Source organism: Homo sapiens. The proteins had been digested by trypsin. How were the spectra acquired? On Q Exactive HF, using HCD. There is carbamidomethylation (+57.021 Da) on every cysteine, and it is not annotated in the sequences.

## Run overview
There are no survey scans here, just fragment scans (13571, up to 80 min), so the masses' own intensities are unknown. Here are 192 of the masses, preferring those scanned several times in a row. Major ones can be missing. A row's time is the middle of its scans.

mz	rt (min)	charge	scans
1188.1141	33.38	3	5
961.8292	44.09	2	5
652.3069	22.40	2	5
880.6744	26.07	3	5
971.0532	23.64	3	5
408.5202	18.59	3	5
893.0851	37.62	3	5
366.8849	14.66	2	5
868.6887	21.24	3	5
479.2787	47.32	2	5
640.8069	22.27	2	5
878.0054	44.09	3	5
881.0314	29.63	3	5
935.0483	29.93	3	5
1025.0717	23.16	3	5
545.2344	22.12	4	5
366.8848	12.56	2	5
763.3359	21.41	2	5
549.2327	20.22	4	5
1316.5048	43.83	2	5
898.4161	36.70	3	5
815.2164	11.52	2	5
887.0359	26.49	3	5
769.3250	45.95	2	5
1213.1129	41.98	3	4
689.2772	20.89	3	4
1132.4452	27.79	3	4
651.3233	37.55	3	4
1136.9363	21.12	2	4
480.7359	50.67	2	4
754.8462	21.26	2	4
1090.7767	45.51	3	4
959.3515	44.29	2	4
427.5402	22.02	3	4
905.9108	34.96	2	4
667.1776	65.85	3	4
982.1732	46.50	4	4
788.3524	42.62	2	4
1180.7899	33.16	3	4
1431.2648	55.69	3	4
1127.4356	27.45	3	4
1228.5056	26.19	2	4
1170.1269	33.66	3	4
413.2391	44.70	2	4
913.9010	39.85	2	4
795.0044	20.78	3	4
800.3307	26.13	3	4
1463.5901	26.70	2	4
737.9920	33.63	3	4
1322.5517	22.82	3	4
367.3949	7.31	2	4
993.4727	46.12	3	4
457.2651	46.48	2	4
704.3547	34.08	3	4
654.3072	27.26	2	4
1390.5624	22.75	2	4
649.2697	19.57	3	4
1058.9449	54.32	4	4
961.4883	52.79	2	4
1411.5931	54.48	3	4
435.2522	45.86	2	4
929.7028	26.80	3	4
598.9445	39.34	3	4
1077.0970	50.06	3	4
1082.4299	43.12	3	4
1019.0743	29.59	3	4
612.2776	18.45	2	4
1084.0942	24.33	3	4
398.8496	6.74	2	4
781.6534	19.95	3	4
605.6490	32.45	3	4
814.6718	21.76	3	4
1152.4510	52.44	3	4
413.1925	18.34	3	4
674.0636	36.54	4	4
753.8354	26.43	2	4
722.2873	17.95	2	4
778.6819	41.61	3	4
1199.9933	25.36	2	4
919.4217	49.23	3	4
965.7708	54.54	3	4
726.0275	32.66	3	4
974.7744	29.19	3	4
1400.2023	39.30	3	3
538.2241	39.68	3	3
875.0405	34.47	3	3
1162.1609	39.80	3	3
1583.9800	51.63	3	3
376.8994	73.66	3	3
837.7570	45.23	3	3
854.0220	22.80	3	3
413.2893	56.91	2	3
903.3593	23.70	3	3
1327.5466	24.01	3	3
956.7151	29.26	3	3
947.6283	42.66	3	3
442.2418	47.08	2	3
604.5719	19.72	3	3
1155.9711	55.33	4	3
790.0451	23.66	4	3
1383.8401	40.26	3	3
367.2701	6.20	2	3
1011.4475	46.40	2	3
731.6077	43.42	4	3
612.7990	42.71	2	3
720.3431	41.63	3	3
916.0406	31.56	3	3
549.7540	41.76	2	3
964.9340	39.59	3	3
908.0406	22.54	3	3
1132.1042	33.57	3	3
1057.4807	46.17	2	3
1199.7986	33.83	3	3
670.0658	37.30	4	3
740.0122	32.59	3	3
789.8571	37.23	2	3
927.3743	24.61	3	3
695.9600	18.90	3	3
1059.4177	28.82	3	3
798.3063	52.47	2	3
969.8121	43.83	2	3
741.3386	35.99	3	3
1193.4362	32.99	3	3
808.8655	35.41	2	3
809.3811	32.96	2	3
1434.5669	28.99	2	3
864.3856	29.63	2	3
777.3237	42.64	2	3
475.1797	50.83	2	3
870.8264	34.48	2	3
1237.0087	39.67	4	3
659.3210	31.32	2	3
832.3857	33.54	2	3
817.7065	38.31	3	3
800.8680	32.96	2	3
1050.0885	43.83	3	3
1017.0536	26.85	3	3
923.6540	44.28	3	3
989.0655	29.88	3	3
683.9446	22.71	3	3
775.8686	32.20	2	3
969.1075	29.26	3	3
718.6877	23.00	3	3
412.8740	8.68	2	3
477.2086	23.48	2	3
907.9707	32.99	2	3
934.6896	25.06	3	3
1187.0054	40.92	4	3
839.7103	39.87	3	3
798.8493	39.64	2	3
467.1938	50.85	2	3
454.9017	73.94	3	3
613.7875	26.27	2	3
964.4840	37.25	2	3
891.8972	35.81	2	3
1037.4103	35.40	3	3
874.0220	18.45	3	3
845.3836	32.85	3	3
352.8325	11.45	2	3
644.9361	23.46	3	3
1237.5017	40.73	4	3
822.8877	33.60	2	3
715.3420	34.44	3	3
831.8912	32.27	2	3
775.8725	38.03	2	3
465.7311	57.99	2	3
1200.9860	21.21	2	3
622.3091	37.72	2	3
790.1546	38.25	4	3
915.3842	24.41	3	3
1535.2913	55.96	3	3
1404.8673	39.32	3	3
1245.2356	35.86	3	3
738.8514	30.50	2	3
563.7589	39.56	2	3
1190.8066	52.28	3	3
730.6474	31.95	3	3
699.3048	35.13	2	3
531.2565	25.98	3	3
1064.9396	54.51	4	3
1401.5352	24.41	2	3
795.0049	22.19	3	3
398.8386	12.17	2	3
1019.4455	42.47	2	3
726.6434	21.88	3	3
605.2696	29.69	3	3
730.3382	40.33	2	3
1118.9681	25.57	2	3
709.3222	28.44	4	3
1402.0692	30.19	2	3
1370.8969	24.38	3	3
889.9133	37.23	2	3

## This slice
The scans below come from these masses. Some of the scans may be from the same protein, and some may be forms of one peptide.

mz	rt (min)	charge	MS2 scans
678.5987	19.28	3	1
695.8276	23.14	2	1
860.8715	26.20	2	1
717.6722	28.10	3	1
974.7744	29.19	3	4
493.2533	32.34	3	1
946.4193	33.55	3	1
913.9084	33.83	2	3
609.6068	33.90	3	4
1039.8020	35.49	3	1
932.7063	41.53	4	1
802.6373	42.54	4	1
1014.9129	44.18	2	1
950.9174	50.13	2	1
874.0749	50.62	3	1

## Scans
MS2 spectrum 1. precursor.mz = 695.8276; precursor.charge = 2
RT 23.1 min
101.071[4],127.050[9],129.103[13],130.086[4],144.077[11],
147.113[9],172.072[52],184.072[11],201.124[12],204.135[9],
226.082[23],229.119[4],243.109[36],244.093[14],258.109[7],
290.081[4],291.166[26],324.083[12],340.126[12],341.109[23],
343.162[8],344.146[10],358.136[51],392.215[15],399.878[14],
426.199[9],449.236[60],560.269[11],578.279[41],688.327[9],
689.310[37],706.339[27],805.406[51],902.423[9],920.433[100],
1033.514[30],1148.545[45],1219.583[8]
Shortlist:
#1 NGADIDVQEGTSGK 99%
Protein: NF-kappa-B inhibitor epsilon (NFKBIE, O00221)
What each peak is:
- 147.11: y1
- 204.14: y2
- 291.17: y3
- 392.22: y4
- 449.24: y5
- 578.28: y6
- 706.34: y7
- 805.41: y8
- 920.43: y9
- 1033.51: y10
- 1148.55: y11
- 1219.58: y12
- 172.07: b2
- 243.11: b3
- 358.14: b4
- 129.10: y1-H2O
- 130.09: y1-NH3
- 560.27: y6-H2O
- 688.33: y7-H2O
- 689.31: y7-NH3
- 902.42: y9-H2O
- 226.08: b3-NH3
- 340.13: b4-H2O
- 341.11: b4-NH3
- 144.08: a2
- 201.12: int DI-CO
- 229.12: int DI
- 244.09: int GAD
- 258.11: int QE
- 343.16: int DVQ
- 344.15: int DID
- 101.07: Imm-Q

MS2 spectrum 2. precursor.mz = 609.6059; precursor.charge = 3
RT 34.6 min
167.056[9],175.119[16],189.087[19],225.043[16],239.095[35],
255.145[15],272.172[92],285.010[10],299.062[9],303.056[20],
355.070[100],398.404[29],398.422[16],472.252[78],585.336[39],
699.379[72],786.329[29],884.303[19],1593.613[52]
Shortlist:
#1 S(ph)ESQKEDPFNIAEPR 45%
#2 SES(ph)QKEDPFNIAEPR 45%
Positional isomers that this scan does not fully resolve.
Protein: Zinc finger protein 281 (ZNF281, Q9Y2X9)
What each peak is (first sequence):
- 175.12: y1
- 272.17: y2
- 472.25: y4
- 585.34: y5
- 699.38: y6
- 884.30: b7
- 255.15: y2-NH3
- 786.33: b7-H3PO4

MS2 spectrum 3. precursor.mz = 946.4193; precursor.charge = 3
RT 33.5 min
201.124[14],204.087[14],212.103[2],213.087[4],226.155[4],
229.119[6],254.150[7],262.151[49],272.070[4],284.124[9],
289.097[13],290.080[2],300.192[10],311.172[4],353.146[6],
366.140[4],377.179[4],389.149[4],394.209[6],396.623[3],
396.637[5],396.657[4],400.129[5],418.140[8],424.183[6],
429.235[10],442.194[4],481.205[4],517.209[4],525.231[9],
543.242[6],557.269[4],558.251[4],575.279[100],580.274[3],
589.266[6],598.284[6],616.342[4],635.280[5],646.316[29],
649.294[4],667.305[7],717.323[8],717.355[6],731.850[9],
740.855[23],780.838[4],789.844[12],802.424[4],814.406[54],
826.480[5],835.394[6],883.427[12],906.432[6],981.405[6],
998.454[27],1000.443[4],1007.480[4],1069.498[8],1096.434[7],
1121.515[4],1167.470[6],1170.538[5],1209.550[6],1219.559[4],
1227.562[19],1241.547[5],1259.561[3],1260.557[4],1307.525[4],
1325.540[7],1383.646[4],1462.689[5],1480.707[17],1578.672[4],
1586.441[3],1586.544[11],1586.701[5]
Shortlist:
#1 SIVECQPDASATPGVGTADS(ph)PAAPTDSR 99%
Protein: Treslin (TICRR, Q7Z2Z1)
What each peak is:
- 262.15: y2
- 377.18: y3
- 575.28: y5
- 646.32: y6
- 717.36: y7
- 814.41: y8
- 981.41: y9
- 1096.43: y10
- 1167.47: y11
- 1325.54: y13
- 1578.67: y16
- 789.84: y16(2+)
- 201.12: b2
- 300.19: b3
- 429.24: b4
- 589.27: b5
- 717.32: b6
- 1000.44: b9
- 1259.56: b12
- 557.27: y5-H2O
- 558.25: y5-NH3
- 883.43: y9-H3PO4
- 998.45: y10-H3PO4
- 1069.50: y11-H3PO4
- 1170.54: y12-H3PO4
- 1227.56: y13-H3PO4
- 1307.53: y13-H2O
- 1383.65: y15-H3PO4
- 1480.71: y16-H3PO4
- 740.86: y16-H3PO4(2+)
- 780.84: y16-H2O(2+)
- 1241.55: b12-H2O
- 213.09: int PD
- 229.12: int VE
- 254.15: int PGV
- 272.07: int EC-H2O
- 284.12: int PDA
- 289.10: int CQ
- 290.08: int EC
- 311.17: int PGVG
- 389.15: int VEC
- 400.13: int ECQ-H2O
- 418.14: int ECQ
- 442.19: int PDASA
- 517.21: int VECQ
- 543.24: int PDASAT
- 1260.56: b12 iso1

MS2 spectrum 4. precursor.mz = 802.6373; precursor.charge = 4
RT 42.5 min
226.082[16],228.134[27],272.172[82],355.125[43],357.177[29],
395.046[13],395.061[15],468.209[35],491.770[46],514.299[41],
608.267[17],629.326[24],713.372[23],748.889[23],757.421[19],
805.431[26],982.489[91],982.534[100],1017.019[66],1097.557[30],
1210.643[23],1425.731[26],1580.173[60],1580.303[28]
Shortlist:
#1 NLESSTGFQIPS(ph)QELASQIDPQKDIEPR 80%
Protein: Zinc finger protein 281 (ZNF281, Q9Y2X9), if the peptide is right
What each peak is:
- 272.17: y2
- 514.30: y4
- 629.33: y5
- 757.42: y6
- 982.53: y8
- 491.77: y8(2+)
- 1097.56: y9
- 1210.64: y10
- 1425.73: y12
- 713.37: y12(2+)
- 748.89: y13(2+)
- 805.43: y14(2+)
- 228.13: b2
- 357.18: b3
- 1017.02: y18-H3PO4(2+)

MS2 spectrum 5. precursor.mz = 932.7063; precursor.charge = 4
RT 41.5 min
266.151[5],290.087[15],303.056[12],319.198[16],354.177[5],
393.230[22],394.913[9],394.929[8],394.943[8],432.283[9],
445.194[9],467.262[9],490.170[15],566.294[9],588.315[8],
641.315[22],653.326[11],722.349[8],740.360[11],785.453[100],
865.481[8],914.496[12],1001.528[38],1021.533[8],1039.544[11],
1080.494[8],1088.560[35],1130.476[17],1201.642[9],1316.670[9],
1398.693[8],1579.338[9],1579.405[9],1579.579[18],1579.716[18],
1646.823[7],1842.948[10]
Shortlist:
#1 LVSPPASAAASSPSSS(ph)PSPQPVSELDLSSEPQQLTAK 30%
#2 LVSPPASAAASSPSSSPS(ph)PQPVSELDLSSEPQQLTAK 30%
#3 LVSPPASAAASSPSSSPSPQPVS(ph)ELDLSSEPQQLTAK 5%
#4 LVSPPASAAASSPSS(ph)SPSPQPVSELDLSSEPQQLTAK 5%
Positional isomers that this scan does not fully resolve.
Protein: Isoform 2 of Protein LSM14 homolog B (LSM14B, Q9BX40-2) (or a close relative), if the peptide is right
What each peak is (first sequence):
- 319.20: y3
- 432.28: y4
- 785.45: y7
- 393.23: y7(2+)
- 914.50: y8
- 1001.53: y9
- 1088.56: y10
- 1201.64: y11
- 1316.67: y12
- 865.48: b10
- 1039.54: b12
- 1021.53: b12-H2O
- 266.15: int PPA
- 354.18: int PQQ
- 445.19: int SELD
- 467.26: int PQQL
- 641.32: int PVSELD

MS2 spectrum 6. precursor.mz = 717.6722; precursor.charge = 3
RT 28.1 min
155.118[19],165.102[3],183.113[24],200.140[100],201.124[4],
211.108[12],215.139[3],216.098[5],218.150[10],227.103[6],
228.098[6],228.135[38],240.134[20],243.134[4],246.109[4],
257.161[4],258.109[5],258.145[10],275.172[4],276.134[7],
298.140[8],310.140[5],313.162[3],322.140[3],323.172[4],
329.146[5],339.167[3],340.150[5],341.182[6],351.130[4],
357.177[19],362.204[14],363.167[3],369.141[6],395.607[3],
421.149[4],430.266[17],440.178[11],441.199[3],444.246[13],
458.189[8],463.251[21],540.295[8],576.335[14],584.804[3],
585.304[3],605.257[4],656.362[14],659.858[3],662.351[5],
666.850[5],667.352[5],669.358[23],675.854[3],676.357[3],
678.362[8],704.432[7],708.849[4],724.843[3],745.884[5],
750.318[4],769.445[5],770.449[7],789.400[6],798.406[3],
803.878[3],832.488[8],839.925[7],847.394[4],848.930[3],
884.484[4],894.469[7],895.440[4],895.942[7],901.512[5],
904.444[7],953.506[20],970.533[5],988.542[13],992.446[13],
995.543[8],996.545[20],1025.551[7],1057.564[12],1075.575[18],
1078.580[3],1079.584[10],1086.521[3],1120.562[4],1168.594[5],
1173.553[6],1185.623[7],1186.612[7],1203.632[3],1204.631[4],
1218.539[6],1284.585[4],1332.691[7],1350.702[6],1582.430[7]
Shortlist:
#1 NLETSSAFQSSS(ph)QKLTSQK 85%
#2 NLETSSAFQSS(ph)SQKLTSQK 15%
Positional isomers that this scan does not fully resolve.
Protein: Zinc finger protein 281 (ZNF281, Q9Y2X9)
What each peak is (first sequence):
- 275.17: y2
- 362.20: y3
- 463.25: y4
- 576.34: y5
- 704.43: y6
- 832.49: y7
- 1086.52: y9
- 1173.55: y10
- 724.84: y12(2+)
- 803.88: y14(2+)
- 847.39: y15(2+)
- 228.14: b2
- 357.18: b3
- 257.16: y2-H2O
- 258.15: y2-NH3
- 901.51: y8-H3PO4
- 988.54: y9-H3PO4
- 1075.58: y10-H3PO4
- 1203.63: y11-H3PO4
- 1284.59: y11-NH3
- 1350.70: y12-H3PO4
- 675.85: y12-H3PO4(2+)
- 798.41: y15-H3PO4(2+)
- 848.93: y16-H3PO4(2+)
- 211.11: b2-NH3
- 339.17: b3-H2O
- 340.15: b3-NH3
- 441.20: b4-NH3
- 200.14: a2
- 228.10: int SSA-H2O
- 246.11: int SSA
- 363.17: int FQS
- 430.27: int KLTS
- 676.36: y12-H3PO4(2+) iso1
- 1204.63: y11-H3PO4 iso1

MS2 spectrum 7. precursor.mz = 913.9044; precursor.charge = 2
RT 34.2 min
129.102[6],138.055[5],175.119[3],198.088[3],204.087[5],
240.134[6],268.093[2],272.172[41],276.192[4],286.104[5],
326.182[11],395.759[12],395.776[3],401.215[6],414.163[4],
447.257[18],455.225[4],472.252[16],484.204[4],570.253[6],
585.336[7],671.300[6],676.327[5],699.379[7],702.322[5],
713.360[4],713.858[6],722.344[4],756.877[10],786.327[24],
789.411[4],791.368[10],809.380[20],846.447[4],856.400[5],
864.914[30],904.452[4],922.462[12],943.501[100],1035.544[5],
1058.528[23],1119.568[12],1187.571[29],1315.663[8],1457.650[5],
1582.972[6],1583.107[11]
Shortlist:
#1 SES(ph)QKEDPFNIAEPR 90%
#2 S(ph)ESQKEDPFNIAEPR 10%
Positional isomers that this scan does not fully resolve.
Protein: Zinc finger protein 281 (ZNF281, Q9Y2X9)
What each peak is (first sequence):
- 175.12: y1
- 272.17: y2
- 401.22: y3
- 472.25: y4
- 585.34: y5
- 699.38: y6
- 846.45: y7
- 943.50: y8
- 1058.53: y9
- 1187.57: y10
- 1315.66: y11
- 455.23: y4-NH3
- 713.36: y12-H2O(2+)
- 713.86: y12-NH3(2+)
- 756.88: y13-H3PO4(2+)
- 286.10: b3-H3PO4
- 414.16: b4-H3PO4
- 671.30: b6-H3PO4
- 786.33: b7-H3PO4
- 1457.65: b13-H3PO4
- 864.91: precursor-H3PO4(2+)

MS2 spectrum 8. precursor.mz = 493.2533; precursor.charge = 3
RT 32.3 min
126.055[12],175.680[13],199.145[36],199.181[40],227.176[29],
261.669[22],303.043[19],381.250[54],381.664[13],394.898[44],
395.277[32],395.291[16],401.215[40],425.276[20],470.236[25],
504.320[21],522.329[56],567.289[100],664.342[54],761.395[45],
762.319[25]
Shortlist:
#1 LITPPPPPPS(ph)PER 99%
Protein: Proline-rich protein 11 (PRR11, Q96HE9)
What each peak is:
- 401.22: y3
- 762.32: y6
- 381.66: y6(2+)
- 227.18: b2
- 425.28: b4
- 522.33: b5
- 470.24: y4-H3PO4
- 567.29: y5-H3PO4
- 664.34: y6-H3PO4
- 761.40: y7-H3PO4
- 504.32: b5-H2O
- 199.18: a2

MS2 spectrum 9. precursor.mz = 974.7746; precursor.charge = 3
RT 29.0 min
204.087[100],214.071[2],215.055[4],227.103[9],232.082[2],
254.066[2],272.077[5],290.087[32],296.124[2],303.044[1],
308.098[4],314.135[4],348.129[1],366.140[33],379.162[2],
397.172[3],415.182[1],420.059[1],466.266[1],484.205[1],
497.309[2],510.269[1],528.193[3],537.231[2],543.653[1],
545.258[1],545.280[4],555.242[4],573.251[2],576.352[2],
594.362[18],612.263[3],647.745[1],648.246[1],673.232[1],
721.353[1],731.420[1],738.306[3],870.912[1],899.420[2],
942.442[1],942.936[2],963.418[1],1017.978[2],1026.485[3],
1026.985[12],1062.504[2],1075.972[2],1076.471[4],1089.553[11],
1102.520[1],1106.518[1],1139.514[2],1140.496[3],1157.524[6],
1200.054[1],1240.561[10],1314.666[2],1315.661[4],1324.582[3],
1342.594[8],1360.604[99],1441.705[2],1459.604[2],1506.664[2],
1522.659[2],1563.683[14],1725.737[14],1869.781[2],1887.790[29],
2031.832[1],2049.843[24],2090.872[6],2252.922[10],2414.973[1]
Shortlist:
#1 SLPESTSAPASGPSDGS(ph)PQPCTHPPGPVK 55%
#2 SLPESTSAPAS(ph)GPSDGSPQPCTHPPGPVK 15%
#3 SLPESTSAPASGPS(ph)DGSPQPCTHPPGPVK 15%
Positional isomers that this scan does not fully resolve.
Protein: NF-kappa-B inhibitor epsilon (NFKBIE, O00221)
What each peak is (first sequence):
- 497.31: y5
- 594.36: y6
- 731.42: y7
- 1089.55: y10
- 545.28: y10(2+)
- 1314.67: y12
- 942.44: y19-H3PO4(2+)
- 1026.49: y21-H3PO4(2+)
- 942.94: y19-H3PO4(2+) iso1

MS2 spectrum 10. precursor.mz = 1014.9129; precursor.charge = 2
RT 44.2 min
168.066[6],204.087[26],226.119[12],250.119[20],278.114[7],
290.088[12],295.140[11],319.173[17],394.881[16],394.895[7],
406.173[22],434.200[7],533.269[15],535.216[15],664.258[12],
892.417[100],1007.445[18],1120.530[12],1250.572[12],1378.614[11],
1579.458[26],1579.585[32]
Shortlist:
#1 ES(ph)PQEEEIDPFDVDSGR 90%
Protein: 18S rRNA aminocarboxypropyltransferase (TSR3, Q9UJK0)
What each peak is:
- 319.17: y3
- 434.20: y4
- 533.27: y5
- 892.42: y8
- 1007.45: y9
- 1120.53: y10
- 1378.61: y12
- 226.12: int PQ

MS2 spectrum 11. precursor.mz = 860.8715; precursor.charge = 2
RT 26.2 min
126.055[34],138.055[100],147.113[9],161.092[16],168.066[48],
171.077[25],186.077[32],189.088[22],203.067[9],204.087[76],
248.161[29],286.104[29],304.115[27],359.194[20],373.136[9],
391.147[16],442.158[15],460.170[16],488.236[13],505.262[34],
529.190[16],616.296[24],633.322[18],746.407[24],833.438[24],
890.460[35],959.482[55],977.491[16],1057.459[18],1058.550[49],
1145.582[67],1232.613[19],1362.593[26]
Shortlist:
#1 STDSSSVS(ph)GSLQQETK 98%
Protein: Caspase activity and apoptosis inhibitor 1 (CAAP1, Q9H8G2)
What each peak is:
- 147.11: y1
- 248.16: y2
- 505.26: y4
- 633.32: y5
- 746.41: y6
- 833.44: y7
- 890.46: y8
- 1057.46: y9
- 189.09: b2
- 304.12: b3
- 391.15: b4
- 359.19: y3-H2O
- 488.24: y4-NH3
- 616.30: y5-NH3
- 959.48: y9-H3PO4
- 1058.55: y10-H3PO4
- 1145.58: y11-H3PO4
- 1232.61: y12-H3PO4
- 171.08: b2-H2O
- 286.10: b3-H2O
- 373.14: b4-H2O
- 460.17: b5-H2O
- 161.09: a2
- 203.07: int DS

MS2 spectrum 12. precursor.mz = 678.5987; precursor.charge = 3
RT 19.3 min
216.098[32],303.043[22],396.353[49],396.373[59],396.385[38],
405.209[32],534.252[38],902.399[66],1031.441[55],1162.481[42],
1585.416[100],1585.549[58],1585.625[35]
Shortlist:
#1 TNDGEEKMEGNS(ph)QETER 90%
Protein: snRNA-activating protein complex subunit 1 (SNAPC1, Q16533)
What each peak is:
- 405.21: y3
- 534.25: y4
- 216.10: b2
- 902.40: y8-H3PO4
- 1031.44: y9-H3PO4
- 1162.48: y10-H3PO4

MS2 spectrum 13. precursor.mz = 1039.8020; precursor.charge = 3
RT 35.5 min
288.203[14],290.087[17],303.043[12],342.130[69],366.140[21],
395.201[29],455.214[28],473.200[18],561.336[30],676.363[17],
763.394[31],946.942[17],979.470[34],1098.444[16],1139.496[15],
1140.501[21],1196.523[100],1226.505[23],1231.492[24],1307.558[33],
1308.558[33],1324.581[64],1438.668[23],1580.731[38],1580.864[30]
Shortlist:
#1 QEQSPNANNDQPEDLIQGCSESDSSVLR 90%
Protein: Nucleosome-remodeling factor subunit BPTF (BPTF, Q12830)
What each peak is:
- 288.20: y2
- 561.34: y5
- 676.36: y6
- 763.39: y7
- 979.47: y9
- 1139.50: y10
- 1196.52: y11
- 1324.58: y12
- 473.20: b4
- 1098.44: b10
- 1226.51: b11
- 1307.56: y12-NH3
- 342.13: int PED
- 455.21: int PEDL
- 1308.56: y12-NH3 iso1

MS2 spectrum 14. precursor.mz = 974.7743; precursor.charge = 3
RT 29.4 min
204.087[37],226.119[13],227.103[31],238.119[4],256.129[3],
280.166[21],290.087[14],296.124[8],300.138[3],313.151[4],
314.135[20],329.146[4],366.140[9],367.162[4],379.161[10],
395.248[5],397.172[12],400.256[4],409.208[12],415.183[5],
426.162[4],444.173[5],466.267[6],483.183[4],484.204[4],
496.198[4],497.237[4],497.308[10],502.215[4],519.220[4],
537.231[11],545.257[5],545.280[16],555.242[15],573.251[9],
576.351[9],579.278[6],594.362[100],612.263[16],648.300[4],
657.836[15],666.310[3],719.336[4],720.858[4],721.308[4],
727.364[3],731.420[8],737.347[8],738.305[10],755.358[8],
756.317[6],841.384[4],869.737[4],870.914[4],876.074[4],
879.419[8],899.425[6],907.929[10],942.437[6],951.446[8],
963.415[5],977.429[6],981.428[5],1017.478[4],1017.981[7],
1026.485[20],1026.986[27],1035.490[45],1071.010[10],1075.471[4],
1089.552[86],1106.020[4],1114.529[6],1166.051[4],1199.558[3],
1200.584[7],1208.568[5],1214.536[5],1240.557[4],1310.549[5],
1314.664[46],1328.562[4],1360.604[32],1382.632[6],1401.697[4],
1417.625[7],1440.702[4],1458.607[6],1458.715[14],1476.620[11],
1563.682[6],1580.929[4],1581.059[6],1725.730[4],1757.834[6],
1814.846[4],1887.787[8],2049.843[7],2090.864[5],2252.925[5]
Shortlist:
#1 S(ph)LPESTSAPASGPSDGSPQPCTHPPGPVK 90%
#2 SLPES(ph)TSAPASGPSDGSPQPCTHPPGPVK 5%
Positional isomers that this scan does not fully resolve.
Protein: NF-kappa-B inhibitor epsilon (NFKBIE, O00221)
What each peak is (first sequence):
- 400.26: y4
- 497.31: y5
- 594.36: y6
- 731.42: y7
- 1089.55: y10
- 545.28: y10(2+)
- 1314.66: y12
- 657.84: y12(2+)
- 1401.70: y13
- 1458.72: y14
- 1757.83: y17
- 879.42: y17(2+)
- 1814.85: y18
- 907.93: y18(2+)
- 951.45: y19(2+)
- 1035.49: y21(2+)
- 1071.01: y22(2+)
- 1114.53: y23(2+)
- 1208.57: y25(2+)
- 1200.58: y11-NH3
- 1440.70: y14-H2O
- 720.86: y14-H2O(2+)
- 942.44: y19-H2O(2+)
- 1026.49: y21-H2O(2+)
- 1026.99: y21-NH3(2+)
- 1106.02: y23-NH3(2+)
- 1199.56: y25-H2O(2+)
- 280.17: b3-H3PO4
- 409.21: b4-H3PO4
- 755.36: b8-H3PO4
- 226.12: int PQ
- 227.10: int PE
- 238.12: int SAP-H2O
- 256.13: int SAP
- 296.12: int PES-H2O
- 313.15: int SPQ
- 314.14: int PES
- 329.15: int SGPS
- 415.18: int PEST
- 444.17: int PSDGS
- 496.20: int PCTH
- 497.24: int PASGPS
- 502.22: int PESTS
- 573.25: int PESTSA
- 721.31: int PQPCTH

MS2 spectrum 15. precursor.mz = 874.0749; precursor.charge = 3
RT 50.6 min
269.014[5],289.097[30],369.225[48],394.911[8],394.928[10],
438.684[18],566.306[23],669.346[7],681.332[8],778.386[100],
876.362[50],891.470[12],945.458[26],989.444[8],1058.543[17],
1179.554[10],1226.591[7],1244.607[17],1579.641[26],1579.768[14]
Shortlist:
#1 TPILEDFELEGVCQLPDQS(ph)PPR 90%
Protein: Treslin (TICRR, Q7Z2Z1)
What each peak is:
- 369.23: y3
- 876.36: y7
- 438.68: y7(2+)
- 989.44: y8
- 669.35: b6
- 945.46: b8
- 1058.54: b9
- 1244.61: b11
- 566.31: y5-H3PO4
- 681.33: y6-H3PO4
- 778.39: y7-H3PO4
- 891.47: y8-H3PO4
- 1179.55: y10-H3PO4
- 1226.59: b11-H2O
- 289.10: int CQ

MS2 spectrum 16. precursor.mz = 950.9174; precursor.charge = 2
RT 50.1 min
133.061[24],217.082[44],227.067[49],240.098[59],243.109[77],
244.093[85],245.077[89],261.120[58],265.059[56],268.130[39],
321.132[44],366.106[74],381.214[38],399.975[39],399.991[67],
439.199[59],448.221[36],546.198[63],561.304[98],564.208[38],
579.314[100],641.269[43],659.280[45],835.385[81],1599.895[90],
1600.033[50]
Shortlist:
#1 SPT(ph)PTLPLSTSSFDEQN 60%
#2 S(ph)PTPTLPLSTSSFDEQN 30%
Positional isomers that this scan does not fully resolve.
Protein: Proline-rich protein 11 (PRR11, Q96HE9)
What each peak is (first sequence):
- 133.06: y1
- 261.12: y2
- 366.11: b3
- 564.21: b5
- 243.11: y2-H2O
- 244.09: y2-NH3
- 268.13: b3-H3PO4
- 546.20: b5-H2O
- 579.31: b6-H3PO4
- 659.28: b6-H2O

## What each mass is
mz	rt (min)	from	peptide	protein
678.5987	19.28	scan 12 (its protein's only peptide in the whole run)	TNDGEEKMEGNS(ph)QETER	SNAPC1 (rests on one peptide)
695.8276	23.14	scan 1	NGADIDVQEGTSGK	NFKBIE
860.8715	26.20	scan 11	STDSSSVS(ph)GSLQQETK	CAAP1
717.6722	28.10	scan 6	NLETSSAFQSSS(ph)QKLTSQK (site uncertain)	ZNF281
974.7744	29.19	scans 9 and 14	S(ph)LPESTSAPASGPSDGSPQPCTHPPGPVK (site uncertain)	NFKBIE
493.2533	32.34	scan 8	LITPPPPPPS(ph)PER	PRR11
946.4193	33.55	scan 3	SIVECQPDASATPGVGTADS(ph)PAAPTDSR	TICRR
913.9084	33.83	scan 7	SES(ph)QKEDPFNIAEPR (site uncertain)	ZNF281
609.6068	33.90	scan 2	S(ph)ESQKEDPFNIAEPR (site uncertain)	ZNF281
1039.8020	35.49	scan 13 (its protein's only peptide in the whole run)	QEQSPNANNDQPEDLIQGCSESDSSVLR	BPTF (rests on one peptide)
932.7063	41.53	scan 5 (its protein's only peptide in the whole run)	LVSPPASAAASSPSSS(ph)PSPQPVSELDLSSEPQQLTAK (only a guess)	LSM14B (or a close relative), if the peptide is right (rests on one peptide)
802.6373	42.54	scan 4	NLESSTGFQIPS(ph)QELASQIDPQKDIEPR (uncertain)	ZNF281, if the peptide is right
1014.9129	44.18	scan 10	ES(ph)PQEEEIDPFDVDSGR	TSR3
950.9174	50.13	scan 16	SPT(ph)PTLPLSTSSFDEQN (site uncertain)	PRR11
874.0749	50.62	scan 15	TPILEDFELEGVCQLPDQS(ph)PPR	TICRR

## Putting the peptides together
- Scans 1, 9 and 14: 2 peptides of NF-kappa-B inhibitor epsilon (NFKBIE, O00221). These scans cover residues 167-195 and 392-405 of its 500 residues.
- Scans 2, 6 and 7: 2 peptides of Zinc finger protein 281 (ZNF281, Q9Y2X9). These scans cover residues 618-632 and 774-792 of its 895 residues. Scan 4 may belong here too.
- Scans 3 and 15: 2 peptides of Treslin (TICRR, Q7Z2Z1). These scans cover residues 1394-1421 and 1732-1753 of its 1910 residues.
- Scans 8 and 16: 2 peptides of Proline-rich protein 11 (PRR11, Q96HE9). These scans cover residues 31-43 and 344-360 of its 360 residues.